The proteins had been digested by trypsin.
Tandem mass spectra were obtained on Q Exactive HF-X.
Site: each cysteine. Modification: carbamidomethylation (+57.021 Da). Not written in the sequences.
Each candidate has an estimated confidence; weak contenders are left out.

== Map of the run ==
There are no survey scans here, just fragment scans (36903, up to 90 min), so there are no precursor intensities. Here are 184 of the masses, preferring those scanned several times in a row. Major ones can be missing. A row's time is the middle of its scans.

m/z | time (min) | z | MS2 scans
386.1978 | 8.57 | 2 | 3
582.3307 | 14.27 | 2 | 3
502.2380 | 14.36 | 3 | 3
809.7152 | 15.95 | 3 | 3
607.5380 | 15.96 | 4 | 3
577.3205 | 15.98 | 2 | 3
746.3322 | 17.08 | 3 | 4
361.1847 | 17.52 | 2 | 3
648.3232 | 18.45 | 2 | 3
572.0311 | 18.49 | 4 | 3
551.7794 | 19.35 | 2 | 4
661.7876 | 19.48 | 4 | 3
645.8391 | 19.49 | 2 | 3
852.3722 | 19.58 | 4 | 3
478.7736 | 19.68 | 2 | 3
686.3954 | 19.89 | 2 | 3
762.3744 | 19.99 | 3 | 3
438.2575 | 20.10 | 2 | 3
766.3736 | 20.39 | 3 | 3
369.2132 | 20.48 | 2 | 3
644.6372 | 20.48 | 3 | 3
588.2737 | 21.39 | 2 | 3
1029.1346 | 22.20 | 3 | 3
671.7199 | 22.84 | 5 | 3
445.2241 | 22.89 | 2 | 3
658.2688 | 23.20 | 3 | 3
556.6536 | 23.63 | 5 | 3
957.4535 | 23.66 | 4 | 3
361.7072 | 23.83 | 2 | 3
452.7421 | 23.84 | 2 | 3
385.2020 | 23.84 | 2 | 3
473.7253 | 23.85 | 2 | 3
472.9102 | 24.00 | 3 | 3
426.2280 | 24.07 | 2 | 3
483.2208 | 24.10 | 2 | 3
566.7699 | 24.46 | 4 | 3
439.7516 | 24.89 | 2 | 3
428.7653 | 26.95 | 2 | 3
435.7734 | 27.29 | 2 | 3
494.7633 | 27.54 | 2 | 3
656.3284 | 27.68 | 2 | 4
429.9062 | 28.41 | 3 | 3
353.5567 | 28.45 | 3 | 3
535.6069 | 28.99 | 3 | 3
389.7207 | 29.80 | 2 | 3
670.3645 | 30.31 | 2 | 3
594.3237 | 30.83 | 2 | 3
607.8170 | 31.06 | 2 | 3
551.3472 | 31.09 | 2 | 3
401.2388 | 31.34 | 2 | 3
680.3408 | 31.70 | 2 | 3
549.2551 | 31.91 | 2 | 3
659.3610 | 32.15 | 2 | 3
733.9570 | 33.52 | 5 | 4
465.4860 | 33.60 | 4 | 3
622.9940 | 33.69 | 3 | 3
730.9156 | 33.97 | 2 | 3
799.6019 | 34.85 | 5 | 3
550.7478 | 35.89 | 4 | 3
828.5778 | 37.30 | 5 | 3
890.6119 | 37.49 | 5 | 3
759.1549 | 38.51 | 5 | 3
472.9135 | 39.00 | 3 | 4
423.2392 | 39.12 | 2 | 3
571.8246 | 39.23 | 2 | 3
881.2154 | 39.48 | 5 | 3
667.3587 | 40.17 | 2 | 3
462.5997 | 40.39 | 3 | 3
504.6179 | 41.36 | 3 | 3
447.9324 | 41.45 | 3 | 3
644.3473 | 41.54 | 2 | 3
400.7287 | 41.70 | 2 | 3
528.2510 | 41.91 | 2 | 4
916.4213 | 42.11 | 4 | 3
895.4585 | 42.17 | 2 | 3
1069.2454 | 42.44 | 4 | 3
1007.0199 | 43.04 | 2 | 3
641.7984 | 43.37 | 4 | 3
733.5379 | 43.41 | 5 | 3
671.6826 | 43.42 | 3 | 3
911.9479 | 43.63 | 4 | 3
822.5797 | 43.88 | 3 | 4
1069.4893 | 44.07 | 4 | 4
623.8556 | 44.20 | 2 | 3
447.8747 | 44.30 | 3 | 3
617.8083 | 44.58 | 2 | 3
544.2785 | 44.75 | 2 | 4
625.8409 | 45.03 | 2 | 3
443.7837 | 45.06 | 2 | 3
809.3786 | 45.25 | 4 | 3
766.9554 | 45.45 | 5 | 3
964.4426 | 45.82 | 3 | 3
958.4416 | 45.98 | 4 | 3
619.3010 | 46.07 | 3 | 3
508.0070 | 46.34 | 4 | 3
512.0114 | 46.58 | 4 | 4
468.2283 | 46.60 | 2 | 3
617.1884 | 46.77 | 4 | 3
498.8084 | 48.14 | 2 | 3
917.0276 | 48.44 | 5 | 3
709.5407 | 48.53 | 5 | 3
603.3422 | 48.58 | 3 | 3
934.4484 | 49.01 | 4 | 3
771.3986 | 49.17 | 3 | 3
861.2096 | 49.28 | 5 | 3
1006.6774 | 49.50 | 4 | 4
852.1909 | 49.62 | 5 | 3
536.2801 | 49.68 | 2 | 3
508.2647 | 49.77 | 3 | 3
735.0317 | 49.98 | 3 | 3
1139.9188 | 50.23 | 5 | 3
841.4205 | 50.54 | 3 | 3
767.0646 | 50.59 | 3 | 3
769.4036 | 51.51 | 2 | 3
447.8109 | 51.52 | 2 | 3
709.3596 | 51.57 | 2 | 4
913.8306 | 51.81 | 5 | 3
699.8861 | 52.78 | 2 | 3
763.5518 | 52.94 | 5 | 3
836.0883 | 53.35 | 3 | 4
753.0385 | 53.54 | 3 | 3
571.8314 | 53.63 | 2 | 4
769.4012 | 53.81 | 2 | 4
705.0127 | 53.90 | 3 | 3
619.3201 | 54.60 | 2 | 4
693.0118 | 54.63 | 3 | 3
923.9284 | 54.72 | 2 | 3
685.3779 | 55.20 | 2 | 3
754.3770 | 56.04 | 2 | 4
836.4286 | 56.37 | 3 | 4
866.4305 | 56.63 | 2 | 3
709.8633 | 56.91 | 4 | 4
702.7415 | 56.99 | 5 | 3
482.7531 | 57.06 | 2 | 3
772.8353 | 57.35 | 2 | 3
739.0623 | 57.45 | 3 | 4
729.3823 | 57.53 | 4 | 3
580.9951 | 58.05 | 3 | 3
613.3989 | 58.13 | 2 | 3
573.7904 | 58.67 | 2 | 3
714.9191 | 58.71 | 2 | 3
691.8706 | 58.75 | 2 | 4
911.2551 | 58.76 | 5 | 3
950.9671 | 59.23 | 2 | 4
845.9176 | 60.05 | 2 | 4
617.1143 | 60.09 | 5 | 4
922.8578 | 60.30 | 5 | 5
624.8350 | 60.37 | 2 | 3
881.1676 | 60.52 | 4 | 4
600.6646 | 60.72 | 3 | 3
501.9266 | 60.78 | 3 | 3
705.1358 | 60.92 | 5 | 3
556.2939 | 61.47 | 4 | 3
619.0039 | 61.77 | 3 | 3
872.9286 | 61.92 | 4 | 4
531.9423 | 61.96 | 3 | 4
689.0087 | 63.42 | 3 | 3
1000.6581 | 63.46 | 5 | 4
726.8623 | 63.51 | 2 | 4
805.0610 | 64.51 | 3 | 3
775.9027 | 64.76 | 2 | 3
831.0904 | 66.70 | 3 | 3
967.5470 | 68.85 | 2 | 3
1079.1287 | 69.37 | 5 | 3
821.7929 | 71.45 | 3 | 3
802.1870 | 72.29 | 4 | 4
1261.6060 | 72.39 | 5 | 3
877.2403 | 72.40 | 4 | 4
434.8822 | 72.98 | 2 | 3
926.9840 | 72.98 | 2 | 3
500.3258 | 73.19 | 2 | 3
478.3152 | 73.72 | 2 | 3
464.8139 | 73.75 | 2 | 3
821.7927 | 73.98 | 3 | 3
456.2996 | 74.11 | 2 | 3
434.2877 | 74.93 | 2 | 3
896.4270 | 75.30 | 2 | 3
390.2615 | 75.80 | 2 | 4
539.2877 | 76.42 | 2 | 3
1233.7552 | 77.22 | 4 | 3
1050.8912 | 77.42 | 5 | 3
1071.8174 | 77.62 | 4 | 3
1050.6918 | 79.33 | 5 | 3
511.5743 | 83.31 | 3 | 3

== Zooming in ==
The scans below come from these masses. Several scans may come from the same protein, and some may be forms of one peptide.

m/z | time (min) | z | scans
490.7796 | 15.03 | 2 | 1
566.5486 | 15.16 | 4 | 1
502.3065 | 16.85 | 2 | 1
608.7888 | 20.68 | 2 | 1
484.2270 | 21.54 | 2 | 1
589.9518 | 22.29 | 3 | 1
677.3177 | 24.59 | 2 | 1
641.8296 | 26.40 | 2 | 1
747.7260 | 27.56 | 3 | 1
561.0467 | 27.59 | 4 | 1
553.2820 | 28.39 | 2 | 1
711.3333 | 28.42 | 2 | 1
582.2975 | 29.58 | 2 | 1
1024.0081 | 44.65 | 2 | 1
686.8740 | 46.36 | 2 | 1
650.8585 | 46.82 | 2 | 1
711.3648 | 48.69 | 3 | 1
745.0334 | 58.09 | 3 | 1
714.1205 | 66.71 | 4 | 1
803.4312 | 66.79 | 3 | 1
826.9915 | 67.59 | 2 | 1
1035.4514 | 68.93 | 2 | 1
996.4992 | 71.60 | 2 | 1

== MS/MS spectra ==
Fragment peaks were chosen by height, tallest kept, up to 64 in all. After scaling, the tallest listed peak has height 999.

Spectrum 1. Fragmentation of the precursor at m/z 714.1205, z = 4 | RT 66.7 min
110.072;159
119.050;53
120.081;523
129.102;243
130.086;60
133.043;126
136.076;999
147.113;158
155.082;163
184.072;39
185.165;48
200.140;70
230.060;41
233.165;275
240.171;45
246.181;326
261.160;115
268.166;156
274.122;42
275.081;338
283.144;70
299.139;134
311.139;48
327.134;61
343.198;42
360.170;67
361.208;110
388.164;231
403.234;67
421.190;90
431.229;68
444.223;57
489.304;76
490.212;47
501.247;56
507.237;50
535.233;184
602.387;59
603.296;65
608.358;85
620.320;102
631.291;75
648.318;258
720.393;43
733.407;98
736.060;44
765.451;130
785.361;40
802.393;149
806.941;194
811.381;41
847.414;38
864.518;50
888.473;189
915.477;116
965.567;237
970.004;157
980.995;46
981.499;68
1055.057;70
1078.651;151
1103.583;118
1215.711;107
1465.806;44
Fragment annotation: 147.113 y1 +K | 246.181 y2 +V | 361.208 y3 +D | 489.304 y4 +K | 602.387 y5 +L | 765.451 y6 +Y | 864.518 y7 +V | 965.567 y8 +T | 1078.651 y9 +I | 1215.711 y10 +H | 608.358 y10++ | 1465.806 y12 +SY | 733.407 y12++ | 806.941 y13++ +F | 888.473 y14++ +Y | 970.004 y15++ +Y | 1055.057 y17++ +GL | 1103.583 y18++ +P | 736.060 y18+++ | 261.160 b2 +FL | 421.190 b3 +C | 535.233 b4 +N | 648.318 b5 +I | 802.393 b7 +PG | 915.477 b8 +L | 129.102 y1-H2O | 130.086 y1-NH3 | 343.198 y3-H2O | 631.291 b5-NH3 | 785.361 b7-NH3 | 233.165 a2 | 507.237 a4 | 620.320 a5 | 155.082 int. PG | 268.166 int. IPG | 274.122 int. LC | 275.081 int. CN | 283.144 int. YF-CO | 299.139 int. YY-CO | 311.139 int. YF | 327.134 int. YY | 388.164 int. LCN | 431.229 int. PGLY | 501.247 int. LCNI | 110.072 immonium H | 120.081 immonium F | 133.043 immonium C(cam) | 136.076 immonium Y
Ranked matches: {"FLCNIPGLYYFSYHITVYLKDVK": 0.99}

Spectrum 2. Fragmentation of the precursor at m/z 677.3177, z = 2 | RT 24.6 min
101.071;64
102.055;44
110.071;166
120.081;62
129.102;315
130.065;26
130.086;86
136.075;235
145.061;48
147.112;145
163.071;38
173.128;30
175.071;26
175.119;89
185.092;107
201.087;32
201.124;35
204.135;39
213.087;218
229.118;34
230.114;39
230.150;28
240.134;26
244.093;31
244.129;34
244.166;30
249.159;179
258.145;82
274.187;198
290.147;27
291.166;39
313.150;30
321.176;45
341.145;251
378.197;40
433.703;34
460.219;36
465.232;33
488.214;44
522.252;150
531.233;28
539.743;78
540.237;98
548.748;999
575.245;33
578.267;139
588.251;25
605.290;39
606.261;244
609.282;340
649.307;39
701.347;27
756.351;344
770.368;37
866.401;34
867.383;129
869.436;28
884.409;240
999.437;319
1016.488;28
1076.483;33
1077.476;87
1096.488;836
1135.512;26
Fragment annotation: 147.112 y1 +K | 204.135 y2 +G | 291.166 y3 +S | 378.197 y4 +S | 465.232 y5 +S | 522.252 y6 +G | 609.282 y7 +S | 756.351 y8 +F | 884.409 y9 +Q | 999.437 y10 +D | 1096.488 y11 +P | 548.748 y11++ | 605.290 y12++ +I | 145.061 b2 +SG | 258.145 b3 +I | 129.102 y1-H2O | 130.086 y1-NH3 | 866.401 y9-H2O | 867.383 y9-NH3 | 433.703 y9-H2O++ | 539.743 y11-H2O++ | 540.237 y11-NH3++ | 240.134 b3-H2O | 230.150 a3 | 175.071 int. SS | 185.092 int. PD-CO | 213.087 int. PD | 244.093 int. DQ | 341.145 int. PDQ | 488.214 int. PDQF | 575.245 int. PDQFS | 101.071 immonium Q | 120.081 immonium F
Ranked matches: {"SGIPDQFSGSSSGK": 0.99}

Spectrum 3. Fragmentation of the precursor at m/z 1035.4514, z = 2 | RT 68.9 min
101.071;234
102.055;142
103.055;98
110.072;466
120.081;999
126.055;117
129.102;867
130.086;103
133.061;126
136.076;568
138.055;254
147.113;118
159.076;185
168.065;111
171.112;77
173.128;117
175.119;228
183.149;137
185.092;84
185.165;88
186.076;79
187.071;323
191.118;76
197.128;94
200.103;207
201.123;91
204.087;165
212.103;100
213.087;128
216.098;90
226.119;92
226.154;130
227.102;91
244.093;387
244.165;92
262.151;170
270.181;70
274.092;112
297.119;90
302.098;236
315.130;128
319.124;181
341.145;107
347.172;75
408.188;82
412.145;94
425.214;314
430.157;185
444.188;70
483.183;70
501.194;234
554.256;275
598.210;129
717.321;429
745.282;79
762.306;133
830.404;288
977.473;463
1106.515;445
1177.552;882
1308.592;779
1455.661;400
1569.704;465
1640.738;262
Fragment annotation: 175.119 y1 +R | 262.151 y2 +S | 425.214 y3 +Y | 554.256 y4 +E | 717.321 y5 +Y | 830.404 y6 +L | 977.473 y7 +F | 1106.515 y8 +E | 1177.552 y9 +A | 1308.592 y10 +M | 1455.661 y11 +F | 1569.704 y12 +N | 1640.738 y13 +A | 187.071 b2 +DA | 302.098 b3 +D | 430.157 b4 +Q | 501.194 b5 +A | 762.306 b7 +NF | 408.188 y3-NH3 | 412.145 b4-H2O | 483.183 b5-H2O | 598.210 b6-NH3 | 745.282 b7-NH3 | 159.076 a2 | 200.103 int. QA | 216.098 int. DQ-CO | 244.093 int. DQ | 315.130 int. ADQ | 101.071 immonium Q | 102.055 immonium E | 120.081 immonium F | 136.076 immonium Y
Ranked matches: {"DADQANFMAEFLYEYSR": 0.99}

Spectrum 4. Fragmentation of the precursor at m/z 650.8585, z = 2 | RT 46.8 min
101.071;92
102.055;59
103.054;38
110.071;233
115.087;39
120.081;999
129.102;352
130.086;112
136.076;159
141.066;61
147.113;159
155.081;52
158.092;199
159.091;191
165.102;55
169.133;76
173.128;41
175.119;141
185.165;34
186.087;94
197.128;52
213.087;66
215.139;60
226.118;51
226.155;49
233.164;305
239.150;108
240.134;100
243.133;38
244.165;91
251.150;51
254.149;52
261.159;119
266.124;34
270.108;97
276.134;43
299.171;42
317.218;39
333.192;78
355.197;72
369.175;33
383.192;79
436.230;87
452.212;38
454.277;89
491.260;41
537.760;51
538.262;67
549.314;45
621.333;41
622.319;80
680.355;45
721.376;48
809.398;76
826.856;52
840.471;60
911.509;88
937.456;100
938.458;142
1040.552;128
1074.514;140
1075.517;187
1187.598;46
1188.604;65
Fragment annotation: 147.113 y1 +K | 317.218 y3 +GL | 454.277 y4 +H | 840.471 y7 +SWL | 911.509 y8 +A | 1040.552 y9 +E | 261.159 b2 +FL | 129.102 y1-H2O | 130.086 y1-NH3 | 233.164 a2 | 102.055 immonium E | 110.071 immonium H | 120.081 immonium F | 159.091 immonium W
Ranked matches: {"FLEASWLHGLK": 0.99}
Further peaks fit a co-eluting peptide: QKPDGIFQEDGPVIHQEMIGGFR, charge 4, m/z 650.32; its peaks: 175.119 y1 | 436.230 y4 | 549.314 y5 | 680.355 y6 | 809.398 y7 | 937.456 y8 | 1074.514 y9 | 1187.598 y10

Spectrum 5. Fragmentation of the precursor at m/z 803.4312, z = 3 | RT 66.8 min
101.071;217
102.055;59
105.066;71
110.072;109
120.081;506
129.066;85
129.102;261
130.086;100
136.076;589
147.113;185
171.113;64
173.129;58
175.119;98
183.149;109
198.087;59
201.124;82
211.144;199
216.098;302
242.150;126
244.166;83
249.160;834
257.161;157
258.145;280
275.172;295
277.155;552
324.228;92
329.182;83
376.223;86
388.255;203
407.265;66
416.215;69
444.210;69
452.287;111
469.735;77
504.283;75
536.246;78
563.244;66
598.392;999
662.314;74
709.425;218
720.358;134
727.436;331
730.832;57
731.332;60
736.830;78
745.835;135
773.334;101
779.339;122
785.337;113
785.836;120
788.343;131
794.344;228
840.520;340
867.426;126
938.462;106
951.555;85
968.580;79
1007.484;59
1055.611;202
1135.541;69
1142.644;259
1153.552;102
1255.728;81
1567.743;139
Fragment annotation: 147.113 y1 +K | 275.172 y2 +Q | 388.255 y3 +I | 598.392 y5 +PL | 727.436 y6 +E | 840.520 y7 +I | 968.580 y8 +Q | 1055.611 y9 +S | 1142.644 y10 +S | 1255.728 y11 +L | 277.155 b2 +YI | 376.223 b3 +V | 504.283 b5 +GA | 720.358 b7 +TD | 867.426 b8 +F | 938.462 b9 +A | 1153.552 b11 +SQ | 129.102 y1-H2O | 130.086 y1-NH3 | 257.161 y2-H2O | 258.145 y2-NH3 | 709.425 y6-H2O | 951.555 y8-NH3 | 1007.484 b10-H2O | 1135.541 b11-H2O | 249.160 a2 | 129.066 int. GA | 173.129 int. LS-CO | 183.149 int. PL-CO | 198.087 int. SQ-H2O | 201.124 int. LS | 211.144 int. PL | 216.098 int. SQ | 242.150 int. QL | 324.228 int. PLI | 329.182 int. SQL | 416.215 int. SQLS | 452.287 int. PLIQ | 101.071 immonium Q | 102.055 immonium E | 120.081 immonium F | 136.076 immonium Y
Ranked matches: {"YIVGATDFASQLSSQIEPLIQK": 0.99}

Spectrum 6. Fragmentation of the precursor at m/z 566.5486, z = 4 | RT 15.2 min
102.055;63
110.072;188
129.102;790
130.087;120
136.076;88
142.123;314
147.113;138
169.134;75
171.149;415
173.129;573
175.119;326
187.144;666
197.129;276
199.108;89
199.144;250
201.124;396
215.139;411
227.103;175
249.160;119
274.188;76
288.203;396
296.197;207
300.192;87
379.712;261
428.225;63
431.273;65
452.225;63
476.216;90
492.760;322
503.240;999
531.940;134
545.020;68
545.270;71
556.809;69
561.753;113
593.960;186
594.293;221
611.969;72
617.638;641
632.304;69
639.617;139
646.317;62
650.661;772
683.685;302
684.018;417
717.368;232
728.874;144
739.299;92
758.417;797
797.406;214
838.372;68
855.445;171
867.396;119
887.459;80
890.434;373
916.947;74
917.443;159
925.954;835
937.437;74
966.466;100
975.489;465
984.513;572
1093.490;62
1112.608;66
Fragment annotation: 175.119 y1 +R | 431.273 y3 +QK | 758.417 y6 +PTE | 379.712 y6++ | 887.459 y7 +E | 984.513 y8 +P | 492.760 y8++ | 1112.608 y9 +K | 556.809 y9++ | 728.874 y12++ +NTE | 797.406 y13++ +H | 531.940 y13+++ | 890.434 y15++ +GE | 593.960 y15+++ | 925.954 y16++ +A | 617.638 y16+++ | 975.489 y17++ +V | 650.661 y17+++ | 683.685 y18+++ +V | 717.368 y19+++ +T | 215.139 b2 +IT | 917.443 y16-NH3++ | 197.129 b2-H2O | 296.197 b3-H2O | 187.144 a2 | 171.149 int. VV-CO | 173.129 int. TV-CO | 199.108 int. PT | 199.144 int. VV | 201.124 int. TV | 227.103 int. PE | 300.192 int. TVV | 102.055 immonium E | 110.072 immonium H | 594.293 y15+++ isotope | 684.018 y18+++ isotope
Ranked matches: {"ITVVAGEHNTEKPEPTEQKR": 0.99}

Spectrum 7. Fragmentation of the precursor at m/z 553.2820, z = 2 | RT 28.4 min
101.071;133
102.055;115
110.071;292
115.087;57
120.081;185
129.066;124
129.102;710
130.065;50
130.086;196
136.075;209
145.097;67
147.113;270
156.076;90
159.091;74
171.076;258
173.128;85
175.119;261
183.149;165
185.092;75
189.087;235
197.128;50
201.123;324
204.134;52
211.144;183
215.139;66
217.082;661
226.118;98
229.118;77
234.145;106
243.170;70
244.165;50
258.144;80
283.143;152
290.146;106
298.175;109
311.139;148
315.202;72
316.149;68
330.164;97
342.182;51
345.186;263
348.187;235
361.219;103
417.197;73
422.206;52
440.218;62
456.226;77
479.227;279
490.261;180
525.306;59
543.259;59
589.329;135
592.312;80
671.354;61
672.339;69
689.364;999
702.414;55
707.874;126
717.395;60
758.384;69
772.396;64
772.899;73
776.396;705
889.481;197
Fragment annotation: 147.113 y1 +K | 234.145 y2 +S | 348.187 y3 +N | 479.227 y4 +M | 592.312 y5 +L | 689.364 y6 +P | 345.186 y6++ | 776.396 y7 +S | 889.481 y8 +I | 217.082 b2 +TD | 330.164 b3 +I | 417.197 b4 +S | 129.102 y1-H2O | 130.086 y1-NH3 | 671.354 y6-H2O | 672.339 y6-NH3 | 189.087 a2 | 173.128 int. IS-CO | 183.149 int. PL-CO | 185.092 int. SP | 201.123 int. IS | 211.144 int. PL | 229.118 int. DI | 298.175 int. ISP | 316.149 int. DIS | 342.182 int. PLM | 456.226 int. PLMN | 543.259 int. PLMNS
Ranked matches: {"TDISPLMNSK": 0.99}

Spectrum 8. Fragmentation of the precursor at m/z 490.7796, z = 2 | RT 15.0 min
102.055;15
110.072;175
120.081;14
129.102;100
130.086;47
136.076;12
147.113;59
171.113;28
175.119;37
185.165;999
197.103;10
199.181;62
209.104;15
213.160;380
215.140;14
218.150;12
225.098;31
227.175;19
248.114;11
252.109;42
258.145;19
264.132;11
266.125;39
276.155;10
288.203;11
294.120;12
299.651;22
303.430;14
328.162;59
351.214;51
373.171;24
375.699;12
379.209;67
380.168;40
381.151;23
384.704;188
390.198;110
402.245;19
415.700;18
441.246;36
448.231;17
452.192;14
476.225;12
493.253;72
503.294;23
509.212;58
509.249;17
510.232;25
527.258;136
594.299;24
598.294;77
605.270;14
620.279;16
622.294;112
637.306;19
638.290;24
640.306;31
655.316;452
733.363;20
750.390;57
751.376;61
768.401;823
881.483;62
Fragment annotation: 147.113 y1 +K | 276.155 y2 +E | 390.198 y3 +N | 527.258 y4 +H | 264.132 y4++ | 598.294 y5 +A | 299.651 y5++ | 655.316 y6 +G | 328.162 y6++ | 768.401 y7 +L | 384.704 y7++ | 881.483 y8 +I | 441.246 y8++ | 213.160 b2 +VI | 129.102 y1-H2O | 130.086 y1-NH3 | 258.145 y2-H2O | 373.171 y3-NH3 | 509.249 y4-H2O | 510.232 y4-NH3 | 637.306 y6-H2O | 638.290 y6-NH3 | 750.390 y7-H2O | 751.376 y7-NH3 | 375.699 y7-H2O++ | 185.165 a2 | 171.113 int. LG | 199.181 int. IL-CO | 209.104 int. AH | 227.175 int. IL | 252.109 int. HN | 266.125 int. GAH | 379.209 int. LGAH | 380.168 int. GAHN | 381.151 int. HNE | 452.192 int. AHNE | 102.055 immonium E | 110.072 immonium H
Ranked matches: {"VILGAHNEK": 0.99}

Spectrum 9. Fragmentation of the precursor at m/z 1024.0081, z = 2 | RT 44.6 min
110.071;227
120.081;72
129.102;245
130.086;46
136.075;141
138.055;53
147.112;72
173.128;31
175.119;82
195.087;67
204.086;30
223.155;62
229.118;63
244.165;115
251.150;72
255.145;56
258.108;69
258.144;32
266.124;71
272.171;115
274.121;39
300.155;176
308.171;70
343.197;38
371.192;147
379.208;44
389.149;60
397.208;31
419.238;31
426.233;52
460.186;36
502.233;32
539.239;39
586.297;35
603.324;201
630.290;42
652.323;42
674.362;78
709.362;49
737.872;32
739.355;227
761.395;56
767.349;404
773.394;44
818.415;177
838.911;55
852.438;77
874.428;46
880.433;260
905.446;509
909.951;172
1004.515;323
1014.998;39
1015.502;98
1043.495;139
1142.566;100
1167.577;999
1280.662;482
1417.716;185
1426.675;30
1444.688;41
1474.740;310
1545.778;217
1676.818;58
Fragment annotation: 175.119 y1 +R | 272.171 y2 +P | 419.238 y3 +F | 603.324 y5 +PS | 674.362 y6 +A | 761.395 y7 +S | 818.415 y8 +G | 905.446 y9 +S | 1004.515 y10 +V | 1167.577 y11 +Y | 1280.662 y12 +I | 1417.716 y13 +H | 709.362 y13++ | 1474.740 y14 +G | 737.872 y14++ | 1545.778 y15 +A | 773.394 y15++ | 1676.818 y16 +M | 838.911 y16++ | 874.428 y17++ +A | 909.951 y18++ +A | 229.118 b2 +LD | 300.155 b3 +A | 371.192 b4 +A | 502.233 b5 +M | 630.290 b7 +AG | 767.349 b8 +H | 880.433 b9 +I | 1043.495 b10 +Y | 1142.566 b11 +V | 1444.688 b15 | 255.145 y2-NH3 | 586.297 y5-NH3 | 1426.675 b15-H2O | 343.197 a4 | 739.355 a8 | 852.438 a9 | 1015.502 a10 | 1014.998 prec-H2O++ | 195.087 int. GH | 223.155 int. HI-CO | 251.150 int. HI | 258.108 int. DAA | 266.124 int. AGH | 274.121 int. AAM | 308.171 int. GHI | 379.208 int. AGHI | 389.149 int. DAAM | 110.071 immonium H | 120.081 immonium F | 136.075 immonium Y
Ranked matches: {"LDAAMAGHIYVSGSAPSFPR": 0.99}

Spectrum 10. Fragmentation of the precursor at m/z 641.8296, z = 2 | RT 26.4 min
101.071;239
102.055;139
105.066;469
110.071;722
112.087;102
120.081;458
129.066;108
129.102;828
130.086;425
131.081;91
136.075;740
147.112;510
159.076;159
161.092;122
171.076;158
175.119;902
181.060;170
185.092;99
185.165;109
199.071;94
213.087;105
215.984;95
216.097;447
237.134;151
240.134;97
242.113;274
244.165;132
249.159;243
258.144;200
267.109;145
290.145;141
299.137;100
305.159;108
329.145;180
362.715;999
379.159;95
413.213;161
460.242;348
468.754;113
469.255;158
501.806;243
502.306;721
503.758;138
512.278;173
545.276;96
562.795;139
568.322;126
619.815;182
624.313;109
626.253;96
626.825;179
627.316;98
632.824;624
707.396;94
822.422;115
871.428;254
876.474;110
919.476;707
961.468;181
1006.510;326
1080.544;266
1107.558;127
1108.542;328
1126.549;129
Fragment annotation: 175.119 y1 +R | 469.255 y3 +FF | 568.322 y4 +V | 362.715 y5++ +R | 468.754 y7++ +PD | 512.278 y8++ +S | 562.795 y9++ +T | 159.076 b2 +AS | 961.468 b9 | 1108.542 b10 +F | 305.159 y2-NH3 | 707.396 y5-NH3 | 822.422 y6-NH3 | 919.476 y7-NH3 | 460.242 y7-NH3++ | 1006.510 y8-NH3 | 503.758 y8-NH3++ | 1107.558 y9-NH3 | 242.113 b3-H2O | 329.145 b4-H2O | 131.081 a2 | 1080.544 a10 | 632.824 prec-H2O++ | 185.092 int. SP | 213.087 int. PD | 112.087 immonium R-NH3 | 120.081 immonium F
Ranked matches: {"ASTSPDRVFFR": 0.99}

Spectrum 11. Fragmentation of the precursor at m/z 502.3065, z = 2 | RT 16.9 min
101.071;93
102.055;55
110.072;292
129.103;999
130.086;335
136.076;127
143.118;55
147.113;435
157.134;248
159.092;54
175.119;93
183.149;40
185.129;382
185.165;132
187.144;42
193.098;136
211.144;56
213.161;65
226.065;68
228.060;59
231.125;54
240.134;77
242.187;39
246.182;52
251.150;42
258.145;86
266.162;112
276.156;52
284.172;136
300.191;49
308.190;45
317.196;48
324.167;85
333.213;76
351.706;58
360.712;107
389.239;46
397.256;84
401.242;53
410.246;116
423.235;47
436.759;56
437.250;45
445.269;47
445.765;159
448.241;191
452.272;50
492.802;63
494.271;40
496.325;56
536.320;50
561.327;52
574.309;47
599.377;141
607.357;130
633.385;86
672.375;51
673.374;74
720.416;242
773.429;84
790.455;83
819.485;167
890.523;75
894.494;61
Fragment annotation: 147.113 y1 +K | 284.172 y2 +H | 397.256 y3 +I | 496.325 y4 +V | 633.385 y5 +H | 317.196 y5++ | 720.416 y6 +S | 360.712 y6++ | 819.485 y7 +V | 410.246 y7++ | 890.523 y8 +A | 445.765 y8++ | 185.129 b2 +LA | 607.357 b6 | 129.103 y1-H2O | 130.086 y1-NH3 | 266.162 y2-H2O | 351.706 y6-H2O++ | 401.242 y7-H2O++ | 436.759 y8-H2O++ | 437.250 y8-NH3++ | 157.134 a2 | 185.165 int. VI-CO | 213.161 int. VI | 240.134 int. AVS-H2O | 251.150 int. IH | 258.145 int. AVS | 324.167 int. VSH | 423.235 int. VSHV | 110.072 immonium H
Ranked matches: {"LAVSHVIHK": 0.99}

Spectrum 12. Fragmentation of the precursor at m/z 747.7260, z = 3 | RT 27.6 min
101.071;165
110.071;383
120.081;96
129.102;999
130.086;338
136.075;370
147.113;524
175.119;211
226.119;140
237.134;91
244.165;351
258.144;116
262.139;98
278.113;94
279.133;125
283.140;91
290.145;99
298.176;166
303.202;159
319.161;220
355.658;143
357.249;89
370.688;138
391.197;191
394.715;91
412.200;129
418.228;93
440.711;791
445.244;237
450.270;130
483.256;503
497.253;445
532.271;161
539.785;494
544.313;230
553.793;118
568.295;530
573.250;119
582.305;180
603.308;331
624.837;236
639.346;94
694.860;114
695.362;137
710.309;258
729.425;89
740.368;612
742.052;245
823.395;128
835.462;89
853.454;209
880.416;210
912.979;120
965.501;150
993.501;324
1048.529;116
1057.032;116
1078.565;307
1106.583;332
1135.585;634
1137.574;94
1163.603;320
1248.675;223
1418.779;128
Fragment annotation: 147.113 y1 +K | 262.139 y2 +D | 319.161 y3 +G | 418.228 y4 +V | 532.271 y5 +N | 603.308 y6 +A | 740.368 y7 +H | 370.688 y7++ | 853.454 y8 +L | 1078.565 y10 +PQ | 539.785 y10++ | 1135.585 y11 +G | 568.295 y11++ | 1248.675 y12 +L | 624.837 y12++ | 1418.779 y14 +GI | 1057.032 y20++ | 573.250 b5 | 710.309 b6 +H | 355.658 b6++ | 823.395 b7 +L | 412.200 b7++ | 880.416 b8 +G | 440.711 b8++ | 993.501 b9 +I | 497.253 b9++ | 1106.583 b10 +L | 553.793 b10++ | 1163.603 b11 +G | 582.305 b11++ | 694.860 b13++ +PQ | 129.102 y1-H2O | 130.086 y1-NH3 | 1048.529 y20-NH3++ | 965.501 a9 | 742.052 prec-NH3+++ | 226.119 int. PQ | 283.140 int. GPQ | 101.071 immonium Q | 110.071 immonium H | 695.362 b13++ isotope
Ranked matches: {"KGEEEHLGILGPQLHANVGDK": 0.99}

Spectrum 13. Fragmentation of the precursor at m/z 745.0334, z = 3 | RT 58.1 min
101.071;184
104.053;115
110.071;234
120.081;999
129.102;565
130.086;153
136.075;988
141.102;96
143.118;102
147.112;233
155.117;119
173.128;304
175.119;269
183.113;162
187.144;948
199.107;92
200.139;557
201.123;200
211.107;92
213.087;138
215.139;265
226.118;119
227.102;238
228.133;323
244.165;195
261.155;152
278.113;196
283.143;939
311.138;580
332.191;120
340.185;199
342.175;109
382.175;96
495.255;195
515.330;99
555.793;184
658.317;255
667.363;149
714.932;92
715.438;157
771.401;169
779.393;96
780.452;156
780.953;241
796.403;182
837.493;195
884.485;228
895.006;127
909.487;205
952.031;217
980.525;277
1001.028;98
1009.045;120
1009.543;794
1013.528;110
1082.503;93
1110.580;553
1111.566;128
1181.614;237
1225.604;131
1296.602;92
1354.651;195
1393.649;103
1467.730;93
Fragment annotation: 175.119 y1 +R | 667.363 y6 | 796.403 y7 +E | 909.487 y8 +L | 980.525 y9 +A | 1111.566 y10 +M | 1225.604 y11 +N | 1354.651 y12 +E | 1467.730 y13 +L | 228.133 b2 +NL | 342.175 b3 +N | 211.107 b2-NH3 | 200.139 a2 | 104.053 immonium M | 110.071 immonium H | 120.081 immonium F | 136.075 immonium Y
Ranked matches: {"NLNYNFLENMALENHGLAR": 0.99}

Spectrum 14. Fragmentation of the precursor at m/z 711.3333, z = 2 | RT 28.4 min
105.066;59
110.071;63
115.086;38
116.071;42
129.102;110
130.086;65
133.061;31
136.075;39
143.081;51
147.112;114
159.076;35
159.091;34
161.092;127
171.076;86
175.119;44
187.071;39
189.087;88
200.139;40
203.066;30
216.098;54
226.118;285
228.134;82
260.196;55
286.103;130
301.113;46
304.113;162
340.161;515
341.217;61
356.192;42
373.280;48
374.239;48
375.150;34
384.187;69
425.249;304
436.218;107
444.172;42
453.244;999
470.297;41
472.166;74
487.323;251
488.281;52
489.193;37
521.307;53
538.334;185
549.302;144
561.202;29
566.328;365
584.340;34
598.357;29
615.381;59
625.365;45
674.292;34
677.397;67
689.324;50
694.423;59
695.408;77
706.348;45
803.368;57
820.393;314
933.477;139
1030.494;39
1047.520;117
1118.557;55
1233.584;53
Fragment annotation: 147.112 y1 +K | 1047.520 y9 | 1118.557 y10 +A | 203.066 b2 +SD | 304.113 b3 +T | 375.150 b4 +A | 689.324 b7 +RAS | 129.102 y1-H2O | 130.086 y1-NH3 | 1030.494 y9-NH3 | 286.103 b3-H2O | 159.091 immonium W
Ranked matches: {"SDTARASDWSTPK": 0.99}

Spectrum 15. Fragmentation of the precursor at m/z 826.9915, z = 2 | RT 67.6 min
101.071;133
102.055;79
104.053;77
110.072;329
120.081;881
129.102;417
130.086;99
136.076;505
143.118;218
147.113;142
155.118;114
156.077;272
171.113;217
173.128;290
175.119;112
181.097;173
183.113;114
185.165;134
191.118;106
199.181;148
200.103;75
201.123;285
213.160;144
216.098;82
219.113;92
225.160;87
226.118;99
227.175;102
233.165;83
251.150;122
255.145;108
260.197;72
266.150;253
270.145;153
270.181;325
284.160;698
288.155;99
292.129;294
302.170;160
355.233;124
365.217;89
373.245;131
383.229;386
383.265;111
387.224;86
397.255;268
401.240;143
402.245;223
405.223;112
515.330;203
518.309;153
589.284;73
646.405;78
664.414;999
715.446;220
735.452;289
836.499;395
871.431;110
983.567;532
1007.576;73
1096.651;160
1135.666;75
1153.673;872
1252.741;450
Fragment annotation: 147.113 y1 +K | 260.197 y2 +L | 397.255 y3 +H | 664.414 y6 +PGL | 735.452 y7 +A | 836.499 y8 +T | 983.567 y9 +F | 1096.651 y10 +L | 1153.673 y11 +G | 1252.741 y12 +V | 201.123 b2 +LS | 302.170 b3 +T | 401.240 b4 +V | 129.102 y1-H2O | 130.086 y1-NH3 | 1135.666 y11-H2O | 183.113 b2-H2O | 284.160 b3-H2O | 383.229 b4-H2O | 173.128 a2 | 373.245 a4 | 143.118 int. GL-CO | 171.113 int. GL | 226.118 int. APG | 251.150 int. LH | 270.145 int. TAP | 270.181 int. VGL | 288.155 int. STV | 387.224 int. STVV | 405.223 int. PGLH | 518.309 int. PGLHL | 110.072 immonium H | 120.081 immonium F
Ranked matches: {"LSTVVGLFTAPGLHLK": 0.99}

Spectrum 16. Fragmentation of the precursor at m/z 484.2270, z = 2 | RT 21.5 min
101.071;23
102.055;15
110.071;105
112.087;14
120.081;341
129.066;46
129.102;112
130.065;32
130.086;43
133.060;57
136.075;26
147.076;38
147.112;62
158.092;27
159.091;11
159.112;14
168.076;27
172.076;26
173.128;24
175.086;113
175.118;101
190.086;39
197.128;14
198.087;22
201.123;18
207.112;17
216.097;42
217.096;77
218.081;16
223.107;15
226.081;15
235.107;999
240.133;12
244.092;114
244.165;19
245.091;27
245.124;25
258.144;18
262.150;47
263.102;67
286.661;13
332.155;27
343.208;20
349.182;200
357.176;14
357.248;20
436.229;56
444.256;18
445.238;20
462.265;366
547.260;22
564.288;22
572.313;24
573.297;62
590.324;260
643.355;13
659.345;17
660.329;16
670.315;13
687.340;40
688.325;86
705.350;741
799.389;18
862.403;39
Fragment annotation: 175.118 y1 +R | 262.150 y2 +S | 349.182 y3 +S | 462.265 y4 +L | 590.324 y5 +Q | 705.350 y6 +N[Deamidated] | 263.102 b2 +DF | 158.092 y1-NH3 | 245.124 y2-NH3 | 332.155 y3-NH3 | 444.256 y4-H2O | 445.238 y4-NH3 | 572.313 y5-H2O | 573.297 y5-NH3 | 286.661 y5-H2O++ | 687.340 y6-H2O | 688.325 y6-NH3 | 245.091 b2-H2O | 235.107 a2 | 173.128 int. LS-CO | 201.123 int. LS | 216.097 int. N[Deamidated]Q-CO | 244.092 int. N[Deamidated]Q | 357.176 int. N[Deamidated]QL | 101.071 immonium Q | 112.087 immonium R-NH3 | 120.081 immonium F
Ranked matches: {"DFN[Deamidated]QLSSR": 0.99}

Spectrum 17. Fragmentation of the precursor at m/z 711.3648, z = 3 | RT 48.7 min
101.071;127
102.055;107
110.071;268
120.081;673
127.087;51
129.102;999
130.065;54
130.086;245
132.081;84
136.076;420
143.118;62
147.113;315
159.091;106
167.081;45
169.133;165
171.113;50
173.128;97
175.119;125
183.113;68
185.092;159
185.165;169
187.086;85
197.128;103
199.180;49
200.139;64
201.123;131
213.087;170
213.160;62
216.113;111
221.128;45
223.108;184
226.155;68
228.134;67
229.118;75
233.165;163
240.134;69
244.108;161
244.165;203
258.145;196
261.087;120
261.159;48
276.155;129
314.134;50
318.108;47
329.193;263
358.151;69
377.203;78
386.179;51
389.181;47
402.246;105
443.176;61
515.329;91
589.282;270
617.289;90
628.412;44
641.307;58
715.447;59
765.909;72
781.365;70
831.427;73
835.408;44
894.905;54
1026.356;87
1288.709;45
Fragment annotation: 147.113 y1 +K | 276.155 y2 +E | 1288.709 y12 | 765.909 y14++ +NQ | 831.427 y15++ +M | 244.108 b2 +GW | 358.151 b3 +N | 129.102 y1-H2O | 130.086 y1-NH3 | 258.145 y2-H2O | 216.113 a2 | 101.071 immonium Q | 102.055 immonium E | 159.091 immonium W
Ranked matches: {"GWNLMNQGTSGVKEIIQEK": 0.90}

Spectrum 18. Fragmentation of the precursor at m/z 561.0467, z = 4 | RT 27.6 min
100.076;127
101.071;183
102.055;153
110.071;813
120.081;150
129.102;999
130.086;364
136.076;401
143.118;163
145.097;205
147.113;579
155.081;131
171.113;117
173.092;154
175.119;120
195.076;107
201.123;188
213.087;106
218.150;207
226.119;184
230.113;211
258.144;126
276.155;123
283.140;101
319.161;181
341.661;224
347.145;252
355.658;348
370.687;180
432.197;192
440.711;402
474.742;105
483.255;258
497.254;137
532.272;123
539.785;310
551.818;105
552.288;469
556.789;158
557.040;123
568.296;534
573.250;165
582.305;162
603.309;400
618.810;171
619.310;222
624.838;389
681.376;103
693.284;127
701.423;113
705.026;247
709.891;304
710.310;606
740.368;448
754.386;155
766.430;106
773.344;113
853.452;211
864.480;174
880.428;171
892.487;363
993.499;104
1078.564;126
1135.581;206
Same neutral mass as scan 12, at another charge and at about the same time. The peaks in common include that scan's y7, y7++, y8, y10, y10++, y11, y11++ and y12++.
Fragment annotation: 147.113 y1 +K | 319.161 y3 +GD | 532.272 y5 +NV | 603.309 y6 +A | 740.368 y7 +H | 370.687 y7++ | 853.452 y8 +L | 1078.564 y10 +PQ | 539.785 y10++ | 1135.581 y11 +G | 568.296 y11++ | 624.838 y12++ +L | 681.376 y13++ +I | 709.891 y14++ +G | 766.430 y15++ +L | 705.026 y20+++ | 573.250 b5 | 710.310 b6 +H | 355.658 b6++ | 440.711 b8++ +LG | 993.499 b9 +I | 497.254 b9++ | 582.305 b11++ +LG | 129.102 y1-H2O | 130.086 y1-NH3 | 693.284 b6-NH3 | 347.145 b6-NH3++ | 432.197 b8-NH3++ | 556.789 prec-NH3++++ | 143.118 int. LG-CO | 155.081 int. GP | 171.113 int. LG | 226.119 int. PQ | 283.140 int. GPQ | 101.071 immonium Q | 102.055 immonium E | 110.071 immonium H | 557.040 prec-NH3++++ isotope
Ranked matches: {"KGEEEHLGILGPQLHANVGDK": 0.99}

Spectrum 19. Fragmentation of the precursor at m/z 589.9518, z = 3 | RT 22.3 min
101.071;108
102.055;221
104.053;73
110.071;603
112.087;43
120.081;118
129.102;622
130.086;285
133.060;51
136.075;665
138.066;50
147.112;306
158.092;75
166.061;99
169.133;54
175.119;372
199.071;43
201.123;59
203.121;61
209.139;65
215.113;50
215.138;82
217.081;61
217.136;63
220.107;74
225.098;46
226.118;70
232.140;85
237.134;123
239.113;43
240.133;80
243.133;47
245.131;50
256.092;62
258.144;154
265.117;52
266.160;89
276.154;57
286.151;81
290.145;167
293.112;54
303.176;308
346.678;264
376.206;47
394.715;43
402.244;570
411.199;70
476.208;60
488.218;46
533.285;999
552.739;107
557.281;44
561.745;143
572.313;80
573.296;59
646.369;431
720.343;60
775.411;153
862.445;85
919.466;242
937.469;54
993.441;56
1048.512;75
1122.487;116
Fragment annotation: 175.119 y1 +R | 232.140 y2 +G | 303.176 y3 +A | 402.244 y4 +V | 533.285 y5 +M | 646.369 y6 +I | 775.411 y7 +E | 862.445 y8 +S | 919.466 y9 +G | 1048.512 y10 +E | 266.160 b2 +HK | 557.281 b4 +QY | 720.343 b5 +Y | 993.441 b8 +EGS | 1122.487 b9 +E | 561.745 b9++ | 158.092 y1-NH3 | 215.113 y2-NH3 | 286.151 y3-NH3 | 376.206 b3-H2O | 488.218 b8-H2O++ | 552.739 b9-H2O++ | 199.071 int. SE-H2O | 215.138 int. EI-CO | 217.081 int. SE | 217.136 int. IM-CO | 243.133 int. EI | 245.131 int. IM | 265.117 int. YE-CO | 293.112 int. YE | 101.071 immonium Q | 102.055 immonium E | 104.053 immonium M | 110.071 immonium H | 112.087 immonium R-NH3 | 136.075 immonium Y
Ranked matches: {"HKQYYEGSEIMVAGR": 0.99}

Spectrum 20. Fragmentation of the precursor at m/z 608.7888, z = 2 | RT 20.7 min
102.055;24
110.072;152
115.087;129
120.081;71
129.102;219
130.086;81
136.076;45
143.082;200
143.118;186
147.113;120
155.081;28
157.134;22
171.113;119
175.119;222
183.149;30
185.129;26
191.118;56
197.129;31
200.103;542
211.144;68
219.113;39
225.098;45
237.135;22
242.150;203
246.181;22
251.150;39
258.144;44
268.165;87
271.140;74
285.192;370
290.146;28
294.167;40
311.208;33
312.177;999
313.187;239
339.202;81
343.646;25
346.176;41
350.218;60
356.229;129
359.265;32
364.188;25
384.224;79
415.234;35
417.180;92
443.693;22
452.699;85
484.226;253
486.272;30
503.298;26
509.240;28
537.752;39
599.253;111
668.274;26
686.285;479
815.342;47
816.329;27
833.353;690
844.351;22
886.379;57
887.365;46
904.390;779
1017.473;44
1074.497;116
Fragment annotation: 175.119 y1 +R | 312.177 y2 +H | 484.226 y4 +GD | 599.253 y5 +D | 686.285 y6 +S | 343.646 y6++ | 833.353 y7 +F | 417.180 y7++ | 904.390 y8 +A | 452.699 y8++ | 1017.473 y9 +L | 509.240 y9++ | 1074.497 y10 +G | 537.752 y10++ | 143.082 b2 +AA | 200.103 b3 +G | 313.187 b4 +L | 384.224 b5 +A | 294.167 y2-H2O | 668.274 y6-H2O | 815.342 y7-H2O | 816.329 y7-NH3 | 886.379 y8-H2O | 887.365 y8-NH3 | 443.693 y8-H2O++ | 115.087 a2 | 285.192 a4 | 356.229 a5 | 143.118 int. GL-CO | 157.134 int. LA-CO | 171.113 int. GL | 185.129 int. LA | 191.118 int. AF-CO | 219.113 int. AF | 242.150 int. AGL | 110.072 immonium H | 120.081 immonium F
Ranked matches: {"AAGLAFSDGDHR": 0.99}

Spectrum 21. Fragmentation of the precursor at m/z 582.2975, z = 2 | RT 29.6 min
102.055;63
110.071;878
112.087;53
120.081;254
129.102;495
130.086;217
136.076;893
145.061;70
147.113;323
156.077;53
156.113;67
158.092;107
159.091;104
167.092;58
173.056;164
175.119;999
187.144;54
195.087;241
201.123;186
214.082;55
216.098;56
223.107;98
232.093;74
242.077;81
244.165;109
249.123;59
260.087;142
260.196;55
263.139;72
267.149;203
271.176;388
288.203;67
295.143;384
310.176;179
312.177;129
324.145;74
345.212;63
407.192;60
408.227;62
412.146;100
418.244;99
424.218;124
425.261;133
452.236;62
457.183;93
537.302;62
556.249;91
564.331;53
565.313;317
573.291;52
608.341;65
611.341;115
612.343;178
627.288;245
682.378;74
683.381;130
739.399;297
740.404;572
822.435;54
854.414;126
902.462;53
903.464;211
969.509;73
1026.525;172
Fragment annotation: 147.113 y1 +K | 310.176 y2 +Y | 424.218 y3 +N | 537.302 y4 +L | 608.341 y5 +A | 822.435 y7 +DV | 969.509 y8 +F | 1026.525 y9 +G | 195.087 b2 +HG | 457.183 b4 +FD | 556.249 b5 +V | 627.288 b6 +A | 854.414 b8 +LN | 129.102 y1-H2O | 130.086 y1-NH3 | 407.192 y3-NH3 | 324.145 b3-H2O | 167.092 a2 | 573.291 prec-H2O++ | 110.071 immonium H | 120.081 immonium F | 136.076 immonium Y
Ranked matches: {"HGFDVALNYK": 0.99}
Further peaks fit a co-eluting peptide: DGSYGAWLHR, charge 2, m/z 581.28; its peaks: 173.056 b2 | 175.119 y1 | 260.087 b3 | 312.177 y2 | 425.261 y3 | 611.341 y4 | 682.378 y5 | 739.399 y6 | 902.462 y7

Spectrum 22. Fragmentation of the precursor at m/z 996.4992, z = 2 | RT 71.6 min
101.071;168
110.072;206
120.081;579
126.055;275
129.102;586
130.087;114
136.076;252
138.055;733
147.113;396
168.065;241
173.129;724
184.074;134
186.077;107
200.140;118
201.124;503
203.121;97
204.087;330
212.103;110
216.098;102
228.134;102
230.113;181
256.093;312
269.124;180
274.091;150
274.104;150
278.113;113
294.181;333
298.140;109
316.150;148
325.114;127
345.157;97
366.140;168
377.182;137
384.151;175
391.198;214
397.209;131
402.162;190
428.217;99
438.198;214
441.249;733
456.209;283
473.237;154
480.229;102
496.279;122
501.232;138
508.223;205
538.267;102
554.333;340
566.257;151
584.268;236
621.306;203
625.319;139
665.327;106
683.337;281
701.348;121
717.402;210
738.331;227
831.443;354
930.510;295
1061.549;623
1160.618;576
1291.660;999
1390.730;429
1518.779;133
Fragment annotation: 147.113 y1 +K | 294.181 y2 +F | 441.249 y3 +F | 554.333 y4 +I | 717.402 y5 +Y | 831.443 y6 +N | 930.510 y7 +V | 1061.549 y8 +M | 1160.618 y9 +V | 1291.660 y10 +M | 1390.730 y11 +V | 1518.779 y12 +Q | 201.124 b2 +SL | 316.150 b3 +D | 701.348 b7 | 129.102 y1-H2O | 130.087 y1-NH3 | 298.140 b3-H2O | 456.209 b5-H2O | 584.268 b6-H2O | 683.337 b7-H2O | 173.129 a2 | 200.140 int. QV-CO | 212.103 int. TQ-H2O | 228.134 int. QV | 230.113 int. TQ | 256.093 int. DGT-H2O | 274.104 int. DGT | 278.113 int. NY | 345.157 int. MVN | 377.182 int. VNY | 391.198 int. NYI | 402.162 int. DGTQ | 508.223 int. MVNY | 538.267 int. NYIF | 101.071 immonium Q | 120.081 immonium F | 136.076 immonium Y
Ranked matches: {"SLDGTQVMVMVNYIFFK": 0.99}

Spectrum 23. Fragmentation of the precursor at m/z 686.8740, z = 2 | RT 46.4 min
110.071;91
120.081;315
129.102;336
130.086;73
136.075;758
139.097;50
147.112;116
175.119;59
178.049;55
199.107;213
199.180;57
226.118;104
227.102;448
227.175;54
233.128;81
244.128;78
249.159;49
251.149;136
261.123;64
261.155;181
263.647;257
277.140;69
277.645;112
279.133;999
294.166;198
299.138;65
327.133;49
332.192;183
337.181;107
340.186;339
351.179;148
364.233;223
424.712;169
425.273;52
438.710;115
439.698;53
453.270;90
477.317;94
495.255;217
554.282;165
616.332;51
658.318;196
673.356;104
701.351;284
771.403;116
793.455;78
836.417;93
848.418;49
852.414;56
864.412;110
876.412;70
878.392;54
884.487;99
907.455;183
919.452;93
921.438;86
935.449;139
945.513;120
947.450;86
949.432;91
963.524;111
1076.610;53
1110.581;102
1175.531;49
Fragment annotation: 279.133 y2 +PY | 251.149 b2 +IH | 364.233 b3 +L | 477.317 b4 +I | 793.455 b7 +STQ | 261.123 y2-H2O | 963.524 b9-H2O | 1076.610 b10-H2O | 110.071 immonium H | 136.075 immonium Y
Ranked matches: {"IHLISTQSTIPY": 0.80}

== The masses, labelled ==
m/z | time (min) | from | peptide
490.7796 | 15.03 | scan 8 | VILGAHNEK
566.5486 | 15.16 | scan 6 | ITVVAGEHNTEKPEPTEQKR
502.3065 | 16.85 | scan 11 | LAVSHVIHK
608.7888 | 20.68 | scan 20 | AAGLAFSDGDHR
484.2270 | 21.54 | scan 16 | DFN[Deamidated]QLSSR
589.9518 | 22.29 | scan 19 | HKQYYEGSEIMVAGR
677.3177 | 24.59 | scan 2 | SGIPDQFSGSSSGK
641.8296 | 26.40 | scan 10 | ASTSPDRVFFR
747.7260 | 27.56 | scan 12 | KGEEEHLGILGPQLHANVGDK
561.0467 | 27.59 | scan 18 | KGEEEHLGILGPQLHANVGDK
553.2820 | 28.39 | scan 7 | TDISPLMNSK
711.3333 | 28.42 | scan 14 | SDTARASDWSTPK
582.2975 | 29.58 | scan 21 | HGFDVALNYK
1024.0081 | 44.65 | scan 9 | LDAAMAGHIYVSGSAPSFPR
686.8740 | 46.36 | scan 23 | IHLISTQSTIPY (uncertain)
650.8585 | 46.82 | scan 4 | FLEASWLHGLK
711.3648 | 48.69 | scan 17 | GWNLMNQGTSGVKEIIQEK
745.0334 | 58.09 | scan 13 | NLNYNFLENMALENHGLAR
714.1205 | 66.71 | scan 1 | FLCNIPGLYYFSYHITVYLKDVK
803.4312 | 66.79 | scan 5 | YIVGATDFASQLSSQIEPLIQK
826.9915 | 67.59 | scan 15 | LSTVVGLFTAPGLHLK
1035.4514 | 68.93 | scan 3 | DADQANFMAEFLYEYSR
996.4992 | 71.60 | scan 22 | SLDGTQVMVMVNYIFFK